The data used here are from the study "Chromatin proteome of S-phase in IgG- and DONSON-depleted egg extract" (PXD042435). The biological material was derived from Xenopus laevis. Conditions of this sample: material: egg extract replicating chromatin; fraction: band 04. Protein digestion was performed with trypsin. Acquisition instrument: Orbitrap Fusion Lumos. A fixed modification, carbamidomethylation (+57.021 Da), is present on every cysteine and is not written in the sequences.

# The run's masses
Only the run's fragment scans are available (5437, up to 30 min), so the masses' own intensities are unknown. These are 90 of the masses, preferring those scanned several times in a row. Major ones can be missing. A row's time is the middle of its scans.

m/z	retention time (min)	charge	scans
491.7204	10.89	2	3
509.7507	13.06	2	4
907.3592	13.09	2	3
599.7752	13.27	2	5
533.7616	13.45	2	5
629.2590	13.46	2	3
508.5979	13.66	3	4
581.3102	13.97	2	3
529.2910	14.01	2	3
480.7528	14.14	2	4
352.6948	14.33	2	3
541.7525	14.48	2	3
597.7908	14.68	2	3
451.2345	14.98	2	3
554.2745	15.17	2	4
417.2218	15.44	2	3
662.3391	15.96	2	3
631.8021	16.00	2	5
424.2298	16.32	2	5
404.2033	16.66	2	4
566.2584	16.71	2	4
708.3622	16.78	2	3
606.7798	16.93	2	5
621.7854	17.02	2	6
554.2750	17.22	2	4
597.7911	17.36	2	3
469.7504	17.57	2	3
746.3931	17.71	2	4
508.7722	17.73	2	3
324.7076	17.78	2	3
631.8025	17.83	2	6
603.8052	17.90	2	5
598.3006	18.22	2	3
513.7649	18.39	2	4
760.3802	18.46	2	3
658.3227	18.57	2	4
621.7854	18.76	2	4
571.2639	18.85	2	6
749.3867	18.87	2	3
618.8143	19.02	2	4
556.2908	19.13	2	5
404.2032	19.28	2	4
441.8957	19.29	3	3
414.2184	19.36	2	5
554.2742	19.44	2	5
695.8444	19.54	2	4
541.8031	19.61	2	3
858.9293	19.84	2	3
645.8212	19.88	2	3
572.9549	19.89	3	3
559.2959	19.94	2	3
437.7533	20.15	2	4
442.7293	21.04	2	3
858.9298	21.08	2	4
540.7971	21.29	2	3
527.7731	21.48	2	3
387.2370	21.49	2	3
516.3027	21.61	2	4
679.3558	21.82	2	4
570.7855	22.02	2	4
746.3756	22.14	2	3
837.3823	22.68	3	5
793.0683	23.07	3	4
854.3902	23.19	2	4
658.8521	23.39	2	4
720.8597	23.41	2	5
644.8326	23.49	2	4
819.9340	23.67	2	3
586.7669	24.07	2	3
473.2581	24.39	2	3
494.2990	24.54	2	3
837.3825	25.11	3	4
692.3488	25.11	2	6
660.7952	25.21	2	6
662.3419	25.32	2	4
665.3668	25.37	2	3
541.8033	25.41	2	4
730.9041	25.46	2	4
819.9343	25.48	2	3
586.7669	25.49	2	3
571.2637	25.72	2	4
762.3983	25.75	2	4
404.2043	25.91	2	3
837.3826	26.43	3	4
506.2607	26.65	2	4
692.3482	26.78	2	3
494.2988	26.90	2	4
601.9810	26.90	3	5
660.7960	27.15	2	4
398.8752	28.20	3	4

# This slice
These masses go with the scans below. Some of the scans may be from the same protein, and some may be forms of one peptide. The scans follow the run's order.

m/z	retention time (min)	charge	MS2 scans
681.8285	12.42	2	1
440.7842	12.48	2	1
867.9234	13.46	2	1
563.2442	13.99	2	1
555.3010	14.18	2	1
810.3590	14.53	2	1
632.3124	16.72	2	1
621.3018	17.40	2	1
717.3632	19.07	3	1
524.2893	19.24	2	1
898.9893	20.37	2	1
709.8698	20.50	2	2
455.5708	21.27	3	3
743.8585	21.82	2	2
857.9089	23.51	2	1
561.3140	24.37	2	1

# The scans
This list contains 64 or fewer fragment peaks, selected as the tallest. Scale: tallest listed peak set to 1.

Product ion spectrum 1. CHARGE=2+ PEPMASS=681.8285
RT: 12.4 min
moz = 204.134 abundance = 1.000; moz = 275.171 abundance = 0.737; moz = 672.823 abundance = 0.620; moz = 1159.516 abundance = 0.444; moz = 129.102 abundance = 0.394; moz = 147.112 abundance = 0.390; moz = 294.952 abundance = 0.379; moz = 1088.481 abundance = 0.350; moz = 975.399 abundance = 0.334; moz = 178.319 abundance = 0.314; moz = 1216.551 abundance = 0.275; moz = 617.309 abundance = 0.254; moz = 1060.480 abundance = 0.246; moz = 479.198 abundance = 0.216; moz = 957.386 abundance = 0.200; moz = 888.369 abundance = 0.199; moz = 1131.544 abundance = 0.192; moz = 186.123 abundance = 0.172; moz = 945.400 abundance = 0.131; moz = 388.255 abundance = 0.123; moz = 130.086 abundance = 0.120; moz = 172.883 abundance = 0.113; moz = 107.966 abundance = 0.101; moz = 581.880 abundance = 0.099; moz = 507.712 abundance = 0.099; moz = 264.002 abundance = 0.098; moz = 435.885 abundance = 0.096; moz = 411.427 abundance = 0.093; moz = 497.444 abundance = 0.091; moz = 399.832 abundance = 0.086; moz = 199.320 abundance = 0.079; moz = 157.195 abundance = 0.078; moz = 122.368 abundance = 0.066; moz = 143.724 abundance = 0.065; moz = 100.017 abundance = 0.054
Best match: EREEESQSLAGK
Conf.: 0.99
Next best: none
Source protein: DNA topoisomerase 2 (top2a.L, Q6INT0)
Assignments: 129.102 [y1-18], 130.086 [y1-17], 147.112 [y1], 186.123 [y2-18], 204.134 [y2], 275.171 [y3], 388.255 [y4], 479.198 [b8-18^2+], 617.309 [y11^2+], 672.823 [prec-18^2+], 888.369 [b7], 957.386 [b8-18], 975.399 [b8], 1060.480 [y10-17], 1088.481 [b9], 1159.516 [b10], 1216.551 [b11]

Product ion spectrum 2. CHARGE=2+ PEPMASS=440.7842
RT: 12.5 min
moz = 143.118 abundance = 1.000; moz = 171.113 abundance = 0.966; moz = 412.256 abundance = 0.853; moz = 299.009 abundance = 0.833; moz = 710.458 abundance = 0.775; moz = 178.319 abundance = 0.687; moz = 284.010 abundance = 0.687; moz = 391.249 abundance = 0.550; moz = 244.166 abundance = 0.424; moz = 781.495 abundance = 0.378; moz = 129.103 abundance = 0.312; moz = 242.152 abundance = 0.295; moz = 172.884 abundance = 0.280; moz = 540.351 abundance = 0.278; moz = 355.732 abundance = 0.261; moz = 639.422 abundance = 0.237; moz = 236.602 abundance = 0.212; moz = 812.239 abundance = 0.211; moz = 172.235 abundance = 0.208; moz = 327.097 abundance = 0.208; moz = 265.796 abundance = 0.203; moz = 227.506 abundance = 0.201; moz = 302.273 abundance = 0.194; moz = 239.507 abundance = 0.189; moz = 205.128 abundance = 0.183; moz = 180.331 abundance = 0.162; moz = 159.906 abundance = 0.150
Best match: VAAVKPAPK
Conf.: 0.99
Next best: none
Source protein: DNA topoisomerase 2 (top2a.L, Q6INT0)
Assignments: 129.103 [y1-18], 143.118 [a2], 171.113 [b2], 242.152 [b3], 244.166 [y2], 355.732 [y7^2+], 391.249 [y8^2+], 412.256 [y4], 540.351 [y5], 639.422 [y6], 710.458 [y7], 781.495 [y8]

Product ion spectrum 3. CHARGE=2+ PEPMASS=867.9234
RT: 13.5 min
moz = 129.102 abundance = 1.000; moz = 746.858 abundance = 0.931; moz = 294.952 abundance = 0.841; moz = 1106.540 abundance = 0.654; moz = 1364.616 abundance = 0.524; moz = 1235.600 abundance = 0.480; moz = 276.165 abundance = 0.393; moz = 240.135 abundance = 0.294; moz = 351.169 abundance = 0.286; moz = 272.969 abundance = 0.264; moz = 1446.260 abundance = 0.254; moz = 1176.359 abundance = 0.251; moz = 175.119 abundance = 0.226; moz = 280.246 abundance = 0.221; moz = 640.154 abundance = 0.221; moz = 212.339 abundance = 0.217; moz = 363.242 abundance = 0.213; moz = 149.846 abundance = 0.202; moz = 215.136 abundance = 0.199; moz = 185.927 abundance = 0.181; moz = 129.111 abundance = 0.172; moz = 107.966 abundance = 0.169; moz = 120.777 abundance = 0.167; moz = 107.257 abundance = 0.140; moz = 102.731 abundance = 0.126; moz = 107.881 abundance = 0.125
Best match: no confident match

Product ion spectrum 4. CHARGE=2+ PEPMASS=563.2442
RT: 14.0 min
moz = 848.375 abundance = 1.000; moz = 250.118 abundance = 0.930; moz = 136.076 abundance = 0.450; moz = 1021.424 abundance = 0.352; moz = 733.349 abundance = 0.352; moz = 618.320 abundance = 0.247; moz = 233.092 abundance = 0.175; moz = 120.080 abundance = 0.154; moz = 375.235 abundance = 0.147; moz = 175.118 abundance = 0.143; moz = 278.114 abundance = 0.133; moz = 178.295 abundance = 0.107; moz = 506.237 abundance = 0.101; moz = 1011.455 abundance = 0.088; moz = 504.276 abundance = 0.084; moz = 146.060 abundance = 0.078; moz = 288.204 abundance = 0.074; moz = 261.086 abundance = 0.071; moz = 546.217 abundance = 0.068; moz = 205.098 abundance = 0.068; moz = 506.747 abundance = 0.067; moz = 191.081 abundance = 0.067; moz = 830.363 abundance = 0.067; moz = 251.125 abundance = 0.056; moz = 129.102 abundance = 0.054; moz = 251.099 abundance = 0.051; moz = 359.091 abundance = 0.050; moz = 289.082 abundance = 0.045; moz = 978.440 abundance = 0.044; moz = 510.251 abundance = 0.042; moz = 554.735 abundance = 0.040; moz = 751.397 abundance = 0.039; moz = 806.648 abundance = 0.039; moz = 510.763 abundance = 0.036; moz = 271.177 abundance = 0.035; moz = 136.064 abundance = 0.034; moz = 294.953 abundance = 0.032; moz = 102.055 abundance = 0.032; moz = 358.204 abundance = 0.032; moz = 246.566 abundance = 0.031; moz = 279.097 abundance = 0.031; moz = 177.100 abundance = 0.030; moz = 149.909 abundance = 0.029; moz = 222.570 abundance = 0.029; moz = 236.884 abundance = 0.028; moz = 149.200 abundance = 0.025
Best match: NYDDNESLR
Conf.: 0.99
Next best: none
Source protein: DNA topoisomerase 2 (top2a.L, Q6INT0)
Assignments: 102.055 [immonium E], 136.076 [immonium Y], 175.118 [y1], 250.118 [a2], 261.086 [b2-17], 271.177 [y2-17], 278.114 [b2], 279.097 [int. YD], 288.204 [y2], 358.204 [y3-17], 375.235 [y3], 504.276 [y4], 554.735 [prec-17^2+], 618.320 [y5], 733.349 [y6], 830.363 [y7-18], 848.375 [y7]

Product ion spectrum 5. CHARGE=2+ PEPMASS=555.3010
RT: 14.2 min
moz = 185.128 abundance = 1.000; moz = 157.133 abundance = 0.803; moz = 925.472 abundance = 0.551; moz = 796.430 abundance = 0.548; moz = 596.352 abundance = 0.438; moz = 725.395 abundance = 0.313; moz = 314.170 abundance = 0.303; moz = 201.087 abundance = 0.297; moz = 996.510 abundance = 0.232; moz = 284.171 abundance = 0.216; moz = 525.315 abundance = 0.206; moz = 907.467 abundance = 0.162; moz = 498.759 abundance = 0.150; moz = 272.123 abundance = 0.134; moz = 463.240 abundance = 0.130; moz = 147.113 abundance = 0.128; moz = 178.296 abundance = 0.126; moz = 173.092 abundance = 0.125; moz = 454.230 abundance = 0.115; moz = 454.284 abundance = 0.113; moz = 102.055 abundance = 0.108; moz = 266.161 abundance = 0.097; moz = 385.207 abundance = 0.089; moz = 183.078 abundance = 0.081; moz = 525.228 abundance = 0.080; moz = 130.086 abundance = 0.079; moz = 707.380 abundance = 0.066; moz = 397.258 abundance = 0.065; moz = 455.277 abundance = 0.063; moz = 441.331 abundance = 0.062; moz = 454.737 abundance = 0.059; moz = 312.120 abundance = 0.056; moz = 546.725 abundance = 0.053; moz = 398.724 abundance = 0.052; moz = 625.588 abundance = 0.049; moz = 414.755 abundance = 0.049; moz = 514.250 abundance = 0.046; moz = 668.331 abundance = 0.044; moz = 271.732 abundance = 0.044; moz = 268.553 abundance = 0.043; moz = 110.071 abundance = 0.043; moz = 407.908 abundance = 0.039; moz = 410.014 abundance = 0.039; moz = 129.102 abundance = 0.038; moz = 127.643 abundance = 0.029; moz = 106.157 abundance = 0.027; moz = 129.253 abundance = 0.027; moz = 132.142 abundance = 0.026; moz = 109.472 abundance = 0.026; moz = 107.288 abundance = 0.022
Best match: LAEAEAAGLHK
Conf.: 0.99
Next best: none
Source protein: DNA topoisomerase 2 (top2a.L, Q6INT0)
Assignments: 102.055 [immonium E], 110.071 [immonium H], 129.102 [y1-18], 130.086 [y1-17], 147.113 [y1], 157.133 [a2], 173.092 [int. AE-28], 183.078 [int. AE-18], 185.128 [b2], 201.087 [int. AE], 266.161 [y2-18], 272.123 [int. AEA], 284.171 [y2], 314.170 [b3], 385.207 [b4], 397.258 [y3], 463.240 [y9^2+], 498.759 [y10^2+], 514.250 [b5], 525.315 [y5], 596.352 [y6], 707.380 [y7-18], 725.395 [y7], 796.430 [y8], 907.467 [y9-18], 925.472 [y9], 996.510 [y10]

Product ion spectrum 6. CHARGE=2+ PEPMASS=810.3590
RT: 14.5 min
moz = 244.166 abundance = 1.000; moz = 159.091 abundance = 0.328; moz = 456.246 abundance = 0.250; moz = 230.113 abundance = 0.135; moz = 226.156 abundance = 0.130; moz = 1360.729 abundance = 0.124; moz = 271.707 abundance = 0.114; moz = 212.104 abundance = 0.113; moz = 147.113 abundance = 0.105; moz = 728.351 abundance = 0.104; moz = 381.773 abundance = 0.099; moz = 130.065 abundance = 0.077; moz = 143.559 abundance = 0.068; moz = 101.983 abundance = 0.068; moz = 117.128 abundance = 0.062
Best match: QTWTNNM[Oxidation]SNAPDPK
Conf.: 0.90
Next best: none
Source protein: DNA topoisomerase 2 (top2a.L, Q6INT0)
Assignments: 147.113 [y1], 159.091 [immonium W], 212.104 [b2-18], 226.156 [y2-18], 230.113 [b2], 244.166 [y2], 456.246 [y4], 728.351 [y7]

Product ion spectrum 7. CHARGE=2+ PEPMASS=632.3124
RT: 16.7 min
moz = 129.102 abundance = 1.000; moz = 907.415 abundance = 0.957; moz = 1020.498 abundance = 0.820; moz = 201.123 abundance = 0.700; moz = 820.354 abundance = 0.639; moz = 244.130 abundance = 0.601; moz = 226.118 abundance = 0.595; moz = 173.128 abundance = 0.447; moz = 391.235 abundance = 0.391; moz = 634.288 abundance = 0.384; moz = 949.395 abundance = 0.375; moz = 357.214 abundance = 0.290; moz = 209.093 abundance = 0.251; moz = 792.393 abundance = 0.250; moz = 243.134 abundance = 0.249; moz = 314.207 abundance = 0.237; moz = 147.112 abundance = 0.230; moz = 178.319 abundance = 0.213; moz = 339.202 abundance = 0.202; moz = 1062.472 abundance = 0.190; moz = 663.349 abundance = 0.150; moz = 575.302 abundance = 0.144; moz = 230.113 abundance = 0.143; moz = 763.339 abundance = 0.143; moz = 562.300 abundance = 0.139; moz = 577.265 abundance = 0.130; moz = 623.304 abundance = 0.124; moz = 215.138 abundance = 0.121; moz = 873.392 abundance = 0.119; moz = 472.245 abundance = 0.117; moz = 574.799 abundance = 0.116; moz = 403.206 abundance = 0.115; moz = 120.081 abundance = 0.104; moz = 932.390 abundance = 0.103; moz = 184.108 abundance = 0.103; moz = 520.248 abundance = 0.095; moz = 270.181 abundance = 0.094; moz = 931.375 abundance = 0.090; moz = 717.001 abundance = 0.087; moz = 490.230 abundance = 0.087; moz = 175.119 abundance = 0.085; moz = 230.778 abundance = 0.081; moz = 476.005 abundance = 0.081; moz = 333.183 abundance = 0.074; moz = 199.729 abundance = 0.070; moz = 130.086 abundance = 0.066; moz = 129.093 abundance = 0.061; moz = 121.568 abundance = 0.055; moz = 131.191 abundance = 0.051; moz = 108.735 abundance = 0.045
Best match: DKLDETGNPFK
Conf.: 0.99
Next best: none
Source protein: DNA topoisomerase 2 (top2a.L, Q6INT0)
Assignments: 120.081 [immonium F], 129.102 [y1-18], 130.086 [y1-17], 147.112 [y1], 226.118 [b2-18], 244.130 [b2], 339.202 [b3-18], 357.214 [b3], 391.235 [y3], 472.245 [b4], 562.300 [y5], 574.799 [y10^2+], 575.302 [y10^2+ M+1], 623.304 [prec-18^2+], 663.349 [y6], 792.393 [y7], 873.392 [b8], 907.415 [y8], 1020.498 [y9]
Further peaks fit a co-eluting peptide: SLLEGEGSSGGGGR (2+), giving 175.119 [y1], 201.123 [b2], 314.207 [b3], 403.206 [y5], 577.265 [y7], 634.288 [y8], 763.339 [y9], 820.354 [y10], 949.395 [y11]

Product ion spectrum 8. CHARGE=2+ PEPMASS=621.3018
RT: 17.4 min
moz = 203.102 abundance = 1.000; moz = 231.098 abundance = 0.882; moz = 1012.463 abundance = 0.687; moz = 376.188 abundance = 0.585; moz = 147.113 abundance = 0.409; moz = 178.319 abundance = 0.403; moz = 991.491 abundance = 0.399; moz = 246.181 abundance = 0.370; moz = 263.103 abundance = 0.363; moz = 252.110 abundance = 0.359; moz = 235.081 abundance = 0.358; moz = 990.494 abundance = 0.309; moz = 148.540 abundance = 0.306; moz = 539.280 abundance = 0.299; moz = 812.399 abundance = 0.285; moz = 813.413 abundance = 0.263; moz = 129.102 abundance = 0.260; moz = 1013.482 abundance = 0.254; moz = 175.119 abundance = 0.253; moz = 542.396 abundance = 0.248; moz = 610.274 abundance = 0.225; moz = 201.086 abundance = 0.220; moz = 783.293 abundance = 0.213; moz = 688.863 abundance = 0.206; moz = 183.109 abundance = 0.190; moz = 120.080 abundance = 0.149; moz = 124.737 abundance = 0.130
Best match: unknown

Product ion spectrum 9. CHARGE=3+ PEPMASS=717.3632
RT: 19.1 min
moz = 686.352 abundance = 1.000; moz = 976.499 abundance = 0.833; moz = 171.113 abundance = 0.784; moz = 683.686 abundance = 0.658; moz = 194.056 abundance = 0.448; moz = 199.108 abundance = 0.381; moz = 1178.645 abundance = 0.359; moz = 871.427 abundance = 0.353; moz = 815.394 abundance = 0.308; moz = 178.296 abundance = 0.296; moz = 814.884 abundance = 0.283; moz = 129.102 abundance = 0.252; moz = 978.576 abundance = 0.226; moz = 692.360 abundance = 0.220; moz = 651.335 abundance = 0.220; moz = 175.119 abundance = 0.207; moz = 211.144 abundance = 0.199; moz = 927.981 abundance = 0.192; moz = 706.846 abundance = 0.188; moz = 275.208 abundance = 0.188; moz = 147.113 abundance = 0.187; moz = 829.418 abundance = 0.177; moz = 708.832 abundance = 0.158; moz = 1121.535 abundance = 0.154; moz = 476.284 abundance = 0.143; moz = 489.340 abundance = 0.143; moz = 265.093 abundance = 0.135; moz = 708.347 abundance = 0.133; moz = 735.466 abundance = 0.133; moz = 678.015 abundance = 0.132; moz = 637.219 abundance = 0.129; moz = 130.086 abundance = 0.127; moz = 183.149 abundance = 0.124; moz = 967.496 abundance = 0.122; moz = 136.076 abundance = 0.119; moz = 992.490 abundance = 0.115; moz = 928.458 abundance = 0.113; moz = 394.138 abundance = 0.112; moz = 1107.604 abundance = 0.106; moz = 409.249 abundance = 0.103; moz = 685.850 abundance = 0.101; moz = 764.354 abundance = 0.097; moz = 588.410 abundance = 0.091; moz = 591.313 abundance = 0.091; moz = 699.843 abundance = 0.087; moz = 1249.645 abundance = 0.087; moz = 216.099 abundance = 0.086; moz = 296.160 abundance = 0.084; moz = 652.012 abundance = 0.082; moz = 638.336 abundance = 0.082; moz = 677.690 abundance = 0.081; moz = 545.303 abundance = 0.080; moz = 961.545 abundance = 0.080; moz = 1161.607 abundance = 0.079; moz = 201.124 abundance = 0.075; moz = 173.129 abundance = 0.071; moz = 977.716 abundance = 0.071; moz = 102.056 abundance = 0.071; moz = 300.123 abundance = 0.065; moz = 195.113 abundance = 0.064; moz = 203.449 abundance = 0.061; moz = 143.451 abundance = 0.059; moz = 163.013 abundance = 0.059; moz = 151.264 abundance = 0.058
Best match: TPPLITDYKEYHTDTTVR
Conf.: 0.99
Next best: none
Source protein: DNA topoisomerase 2 (top2a.L, Q6INT0)
Assignments: 102.056 [immonium E], 136.076 [immonium Y], 171.113 [a2], 175.119 [y1], 199.108 [b2], 296.160 [b3], 409.249 [b4], 476.284 [y4], 591.313 [y5], 651.335 [y16^3+], 683.686 [y17^3+], 692.360 [y6], 706.846 [y11^2+], 764.354 [y12^2+], 814.884 [y13^2+], 829.418 [y7], 871.427 [y14^2+], 927.981 [y15^2+], 967.496 [y16-18^2+], 976.499 [y16^2+], 992.490 [y8], 1121.535 [y9]

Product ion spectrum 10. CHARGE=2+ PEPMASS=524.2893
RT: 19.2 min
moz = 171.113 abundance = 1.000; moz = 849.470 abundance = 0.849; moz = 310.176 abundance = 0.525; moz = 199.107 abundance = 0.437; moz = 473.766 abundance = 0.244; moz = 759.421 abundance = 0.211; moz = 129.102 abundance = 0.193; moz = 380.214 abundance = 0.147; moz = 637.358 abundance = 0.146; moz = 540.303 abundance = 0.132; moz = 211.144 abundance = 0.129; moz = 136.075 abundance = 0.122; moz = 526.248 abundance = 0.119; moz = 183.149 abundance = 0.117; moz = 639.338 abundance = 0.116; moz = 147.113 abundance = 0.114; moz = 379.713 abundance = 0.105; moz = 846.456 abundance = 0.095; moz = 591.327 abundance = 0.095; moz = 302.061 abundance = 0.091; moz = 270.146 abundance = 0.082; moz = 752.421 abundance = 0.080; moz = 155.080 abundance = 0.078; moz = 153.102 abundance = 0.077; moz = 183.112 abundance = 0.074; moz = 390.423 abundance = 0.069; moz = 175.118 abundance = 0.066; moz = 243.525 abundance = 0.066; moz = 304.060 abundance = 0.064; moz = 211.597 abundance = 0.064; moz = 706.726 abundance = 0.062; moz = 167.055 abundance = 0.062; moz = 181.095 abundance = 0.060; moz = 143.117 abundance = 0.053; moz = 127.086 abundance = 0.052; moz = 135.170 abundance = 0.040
Best match: TPPLITDYK
Conf.: 0.99
Next best: none
Source protein: DNA topoisomerase 2 (top2a.L, Q6INT0)
Assignments: 129.102 [y1-18], 136.075 [immonium Y], 147.113 [y1], 171.113 [a2], 181.095 [b2-18], 183.149 [int. PL-28], 199.107 [b2], 211.144 [int. PL], 310.176 [y2], 473.766 [y8^2+], 526.248 [y4], 540.303 [int. PLITD], 637.358 [int. PPLITD], 639.338 [y5], 752.421 [y6], 849.470 [y7]

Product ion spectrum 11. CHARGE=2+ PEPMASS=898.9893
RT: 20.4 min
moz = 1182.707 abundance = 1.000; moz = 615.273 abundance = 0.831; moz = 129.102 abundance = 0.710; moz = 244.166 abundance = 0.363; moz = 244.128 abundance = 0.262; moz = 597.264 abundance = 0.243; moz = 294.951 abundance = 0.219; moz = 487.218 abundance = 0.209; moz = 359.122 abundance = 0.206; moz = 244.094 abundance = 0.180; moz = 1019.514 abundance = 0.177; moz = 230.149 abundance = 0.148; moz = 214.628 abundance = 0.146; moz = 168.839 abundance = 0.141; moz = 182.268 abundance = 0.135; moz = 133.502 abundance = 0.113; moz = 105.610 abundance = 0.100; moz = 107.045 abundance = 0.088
Best match: NEDKQPSILDALTKPK
Conf.: 0.90
Next best: none
Source protein: DNA topoisomerase 2 (top2a.L, Q6INT0)
Assignments: 129.102 [y1-18], 230.149 [int. TK], 244.094 [b2], 244.128 [int. DK], 244.166 [y2], 359.122 [b3], 487.218 [b4], 597.264 [b5-18], 615.273 [b5], 1182.707 [y11]

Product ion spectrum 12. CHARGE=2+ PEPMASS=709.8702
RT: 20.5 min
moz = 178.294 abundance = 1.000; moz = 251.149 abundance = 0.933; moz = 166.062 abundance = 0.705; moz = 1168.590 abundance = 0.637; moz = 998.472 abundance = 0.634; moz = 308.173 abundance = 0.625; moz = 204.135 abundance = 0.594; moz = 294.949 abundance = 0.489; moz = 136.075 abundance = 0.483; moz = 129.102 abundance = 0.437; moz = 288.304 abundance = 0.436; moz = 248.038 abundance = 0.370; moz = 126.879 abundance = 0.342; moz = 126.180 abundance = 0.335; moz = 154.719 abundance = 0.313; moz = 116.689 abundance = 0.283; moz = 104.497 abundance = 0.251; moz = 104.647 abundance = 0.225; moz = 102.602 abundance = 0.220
Best match: LHGLPEEYLYGK
Conf.: 0.90
Next best: none
Source protein: DNA topoisomerase 2 (top2a.L, Q6INT0)
Assignments: 129.102 [y1-18], 136.075 [immonium Y], 204.135 [y2], 251.149 [b2], 308.173 [b3], 998.472 [y8], 1168.590 [y10]

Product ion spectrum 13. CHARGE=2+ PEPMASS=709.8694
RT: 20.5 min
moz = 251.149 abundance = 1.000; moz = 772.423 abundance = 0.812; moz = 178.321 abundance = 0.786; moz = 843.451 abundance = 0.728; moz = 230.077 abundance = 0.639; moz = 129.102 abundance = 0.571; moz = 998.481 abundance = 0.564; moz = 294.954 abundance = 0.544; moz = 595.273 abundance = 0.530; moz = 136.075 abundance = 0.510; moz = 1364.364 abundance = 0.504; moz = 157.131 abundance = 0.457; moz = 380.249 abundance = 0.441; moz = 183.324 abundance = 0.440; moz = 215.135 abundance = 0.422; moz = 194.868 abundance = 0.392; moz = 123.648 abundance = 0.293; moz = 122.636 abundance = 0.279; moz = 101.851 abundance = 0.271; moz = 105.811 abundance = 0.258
Best match: LHGLPEEYLYGK
Conf.: 0.60
Next best: another sequence or form, 0.40
Source protein: DNA topoisomerase 2 (top2a.L, Q6INT0), if the peptide is right
Assignments: 129.102 [y1-18], 136.075 [immonium Y], 251.149 [b2], 998.481 [y8]

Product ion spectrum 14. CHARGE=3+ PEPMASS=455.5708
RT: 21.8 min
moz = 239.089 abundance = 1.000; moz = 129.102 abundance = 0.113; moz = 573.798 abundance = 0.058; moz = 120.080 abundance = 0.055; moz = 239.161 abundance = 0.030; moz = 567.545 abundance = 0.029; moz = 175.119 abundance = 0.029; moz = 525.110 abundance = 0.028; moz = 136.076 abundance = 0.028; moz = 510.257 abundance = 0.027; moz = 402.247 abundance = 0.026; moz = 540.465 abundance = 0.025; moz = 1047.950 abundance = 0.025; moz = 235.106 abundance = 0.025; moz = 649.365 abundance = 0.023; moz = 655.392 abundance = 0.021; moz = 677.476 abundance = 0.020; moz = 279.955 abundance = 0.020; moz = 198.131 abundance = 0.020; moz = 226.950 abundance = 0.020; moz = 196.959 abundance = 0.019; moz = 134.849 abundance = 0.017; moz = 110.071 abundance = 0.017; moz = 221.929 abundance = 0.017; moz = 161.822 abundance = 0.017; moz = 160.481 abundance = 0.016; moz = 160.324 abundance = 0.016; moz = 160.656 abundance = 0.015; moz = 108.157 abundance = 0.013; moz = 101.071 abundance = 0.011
Best match: no peptide assigned

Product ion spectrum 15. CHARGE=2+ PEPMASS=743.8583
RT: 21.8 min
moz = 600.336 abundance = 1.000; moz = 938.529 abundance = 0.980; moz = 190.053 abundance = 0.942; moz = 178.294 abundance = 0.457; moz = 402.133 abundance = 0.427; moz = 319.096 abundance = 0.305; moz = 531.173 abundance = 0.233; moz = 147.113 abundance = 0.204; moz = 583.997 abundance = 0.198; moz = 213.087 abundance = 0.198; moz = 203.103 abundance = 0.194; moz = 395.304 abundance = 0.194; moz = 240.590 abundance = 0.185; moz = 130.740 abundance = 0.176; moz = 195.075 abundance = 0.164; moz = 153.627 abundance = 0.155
Best match: [Acetyl]-M[Oxidation]ETEPLQPLENK
Conf.: 0.90
Next best: none
Source protein: DNA topoisomerase 2 (top2a.L, Q6INT0)
Assignments: 147.113 [y1], 190.053 [b1], 319.096 [b2], 402.133 [b3-18], 531.173 [b4-18], 600.336 [y5], 938.529 [y8]

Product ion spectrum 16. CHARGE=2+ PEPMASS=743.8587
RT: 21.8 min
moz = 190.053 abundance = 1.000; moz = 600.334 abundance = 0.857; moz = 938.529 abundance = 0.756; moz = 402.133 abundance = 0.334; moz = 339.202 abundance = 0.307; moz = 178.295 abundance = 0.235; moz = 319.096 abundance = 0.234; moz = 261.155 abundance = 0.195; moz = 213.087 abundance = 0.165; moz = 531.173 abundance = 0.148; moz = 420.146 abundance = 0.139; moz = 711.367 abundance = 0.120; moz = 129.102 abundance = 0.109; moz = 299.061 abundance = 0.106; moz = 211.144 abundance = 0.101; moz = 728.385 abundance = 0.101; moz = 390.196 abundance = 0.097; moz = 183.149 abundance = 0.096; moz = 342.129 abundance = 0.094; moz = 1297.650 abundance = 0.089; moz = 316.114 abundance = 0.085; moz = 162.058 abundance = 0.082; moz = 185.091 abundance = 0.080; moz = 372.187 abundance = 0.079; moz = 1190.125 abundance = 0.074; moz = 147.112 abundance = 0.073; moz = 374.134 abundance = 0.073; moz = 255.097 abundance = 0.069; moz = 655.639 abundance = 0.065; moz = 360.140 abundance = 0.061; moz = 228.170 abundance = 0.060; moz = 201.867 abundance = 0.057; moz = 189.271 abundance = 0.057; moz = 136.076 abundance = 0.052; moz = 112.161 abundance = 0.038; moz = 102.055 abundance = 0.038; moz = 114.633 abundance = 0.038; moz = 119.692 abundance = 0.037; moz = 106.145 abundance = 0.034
The same precursor as scan 15 and at about the same time. The peaks in common include that scan's b1, b2, y1, y5 and y8.
Best match: [Acetyl]-M[Oxidation]ETEPLQPLENK
Conf.: 0.99
Next best: none
Source protein: DNA topoisomerase 2 (top2a.L, Q6INT0)
Assignments: 102.055 [immonium E], 129.102 [y1-18], 147.112 [y1], 162.058 [a1], 183.149 [int. PL-28], 190.053 [b1], 211.144 [int. PL], 255.097 [b2-64], 261.155 [y2], 319.096 [b2], 339.202 [int. PLQ], 342.129 [int. ETE-18], 360.140 [int. ETE], 372.187 [y3-18], 390.196 [y3], 402.133 [b3-18], 420.146 [b3], 531.173 [b4-18], 600.334 [y5], 711.367 [y6-17], 728.385 [y6], 938.529 [y8], 1297.650 [y11]

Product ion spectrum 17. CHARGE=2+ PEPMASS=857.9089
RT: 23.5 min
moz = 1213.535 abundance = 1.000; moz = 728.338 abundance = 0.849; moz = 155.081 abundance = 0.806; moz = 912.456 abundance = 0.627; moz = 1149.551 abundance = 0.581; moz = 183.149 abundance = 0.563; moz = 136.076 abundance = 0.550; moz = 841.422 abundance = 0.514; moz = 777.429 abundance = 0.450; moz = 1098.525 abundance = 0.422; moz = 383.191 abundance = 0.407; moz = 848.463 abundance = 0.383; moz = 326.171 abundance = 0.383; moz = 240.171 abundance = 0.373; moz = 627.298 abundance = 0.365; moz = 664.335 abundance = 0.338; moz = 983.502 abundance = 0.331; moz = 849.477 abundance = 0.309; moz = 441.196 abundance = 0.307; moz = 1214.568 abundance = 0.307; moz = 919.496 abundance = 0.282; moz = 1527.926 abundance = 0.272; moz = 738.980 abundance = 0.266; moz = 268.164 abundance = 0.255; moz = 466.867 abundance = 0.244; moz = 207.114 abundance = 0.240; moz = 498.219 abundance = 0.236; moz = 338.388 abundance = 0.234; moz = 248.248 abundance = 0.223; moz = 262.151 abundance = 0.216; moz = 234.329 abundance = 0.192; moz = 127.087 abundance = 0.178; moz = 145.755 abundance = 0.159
Best match: YAGPIDDAAITM[Oxidation]AFSR
Conf.: 0.99
Next best: none
Source protein: DNA topoisomerase 2 (top2a.L, Q6INT0)
Assignments: 136.076 [immonium Y], 207.114 [a2], 262.151 [y2], 268.164 [int. GPI], 326.171 [int. PID], 383.191 [int. GPID], 441.196 [int. PIDD], 627.298 [y5], 728.338 [y6], 777.429 [y7-64], 841.422 [y7], 848.463 [y8-64], 912.456 [y8], 919.496 [y9-64], 983.502 [y9], 1098.525 [y10], 1149.551 [y11-64], 1213.535 [y11]

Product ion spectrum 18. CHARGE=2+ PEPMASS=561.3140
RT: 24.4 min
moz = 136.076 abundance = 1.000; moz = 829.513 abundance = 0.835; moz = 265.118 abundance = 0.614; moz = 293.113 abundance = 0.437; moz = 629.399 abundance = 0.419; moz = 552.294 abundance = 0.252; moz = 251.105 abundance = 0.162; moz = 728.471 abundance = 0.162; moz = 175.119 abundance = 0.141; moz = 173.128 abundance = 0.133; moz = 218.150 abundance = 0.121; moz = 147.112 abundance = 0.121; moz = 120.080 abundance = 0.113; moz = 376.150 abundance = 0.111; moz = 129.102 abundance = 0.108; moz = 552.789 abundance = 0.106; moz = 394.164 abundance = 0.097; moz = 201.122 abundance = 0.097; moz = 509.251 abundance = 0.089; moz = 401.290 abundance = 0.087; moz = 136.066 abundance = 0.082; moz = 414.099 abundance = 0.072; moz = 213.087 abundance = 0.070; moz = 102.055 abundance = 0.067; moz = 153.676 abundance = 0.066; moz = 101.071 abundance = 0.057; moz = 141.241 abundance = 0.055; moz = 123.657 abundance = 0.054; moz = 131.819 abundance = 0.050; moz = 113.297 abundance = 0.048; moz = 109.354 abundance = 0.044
Best match: YETVLDILR
Conf.: 0.99
Next best: none
Source protein: DNA topoisomerase 2 (top2a.L, Q6INT0)
Assignments: 102.055 [immonium E], 136.076 [immonium Y], 173.128 [int. TV-28], 175.119 [y1], 201.122 [int. TV], 265.118 [a2], 293.113 [b2], 376.150 [b3-18], 394.164 [b3], 401.290 [y3], 629.399 [y5], 728.471 [y6], 829.513 [y7]

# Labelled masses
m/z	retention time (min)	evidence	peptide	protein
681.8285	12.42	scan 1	EREEESQSLAGK	top2a.L
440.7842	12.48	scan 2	VAAVKPAPK	top2a.L
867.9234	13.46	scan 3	unknown	-
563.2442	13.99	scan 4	NYDDNESLR	top2a.L
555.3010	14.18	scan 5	LAEAEAAGLHK	top2a.L
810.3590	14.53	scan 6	QTWTNNM[Oxidation]SNAPDPK	top2a.L
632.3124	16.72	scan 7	DKLDETGNPFK	top2a.L
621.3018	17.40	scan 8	unknown	-
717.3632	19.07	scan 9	TPPLITDYKEYHTDTTVR	top2a.L
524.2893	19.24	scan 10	TPPLITDYK	top2a.L
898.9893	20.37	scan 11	NEDKQPSILDALTKPK	top2a.L
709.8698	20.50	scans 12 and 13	LHGLPEEYLYGK	top2a.L
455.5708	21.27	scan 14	unknown	-
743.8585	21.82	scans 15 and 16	[Acetyl]-M[Oxidation]ETEPLQPLENK	top2a.L
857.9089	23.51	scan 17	YAGPIDDAAITM[Oxidation]AFSR	top2a.L
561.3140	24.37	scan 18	YETVLDILR	top2a.L

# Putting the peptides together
- Scans 1, 2, 4, 5, 6, 7, 9, 10, 11, 12, 15, 16, 17 and 18: 13 peptides of DNA topoisomerase 2 (top2a.L, Q6INT0). These scans cover residues 1-12, 190-203, 275-285, 519-527, 638-653, 675-686, 948-965, 975-985, 1010-1018, 1175-1186, 1445-1453 and 1461-1476 of its 1579 residues. Scan 13 may belong here too.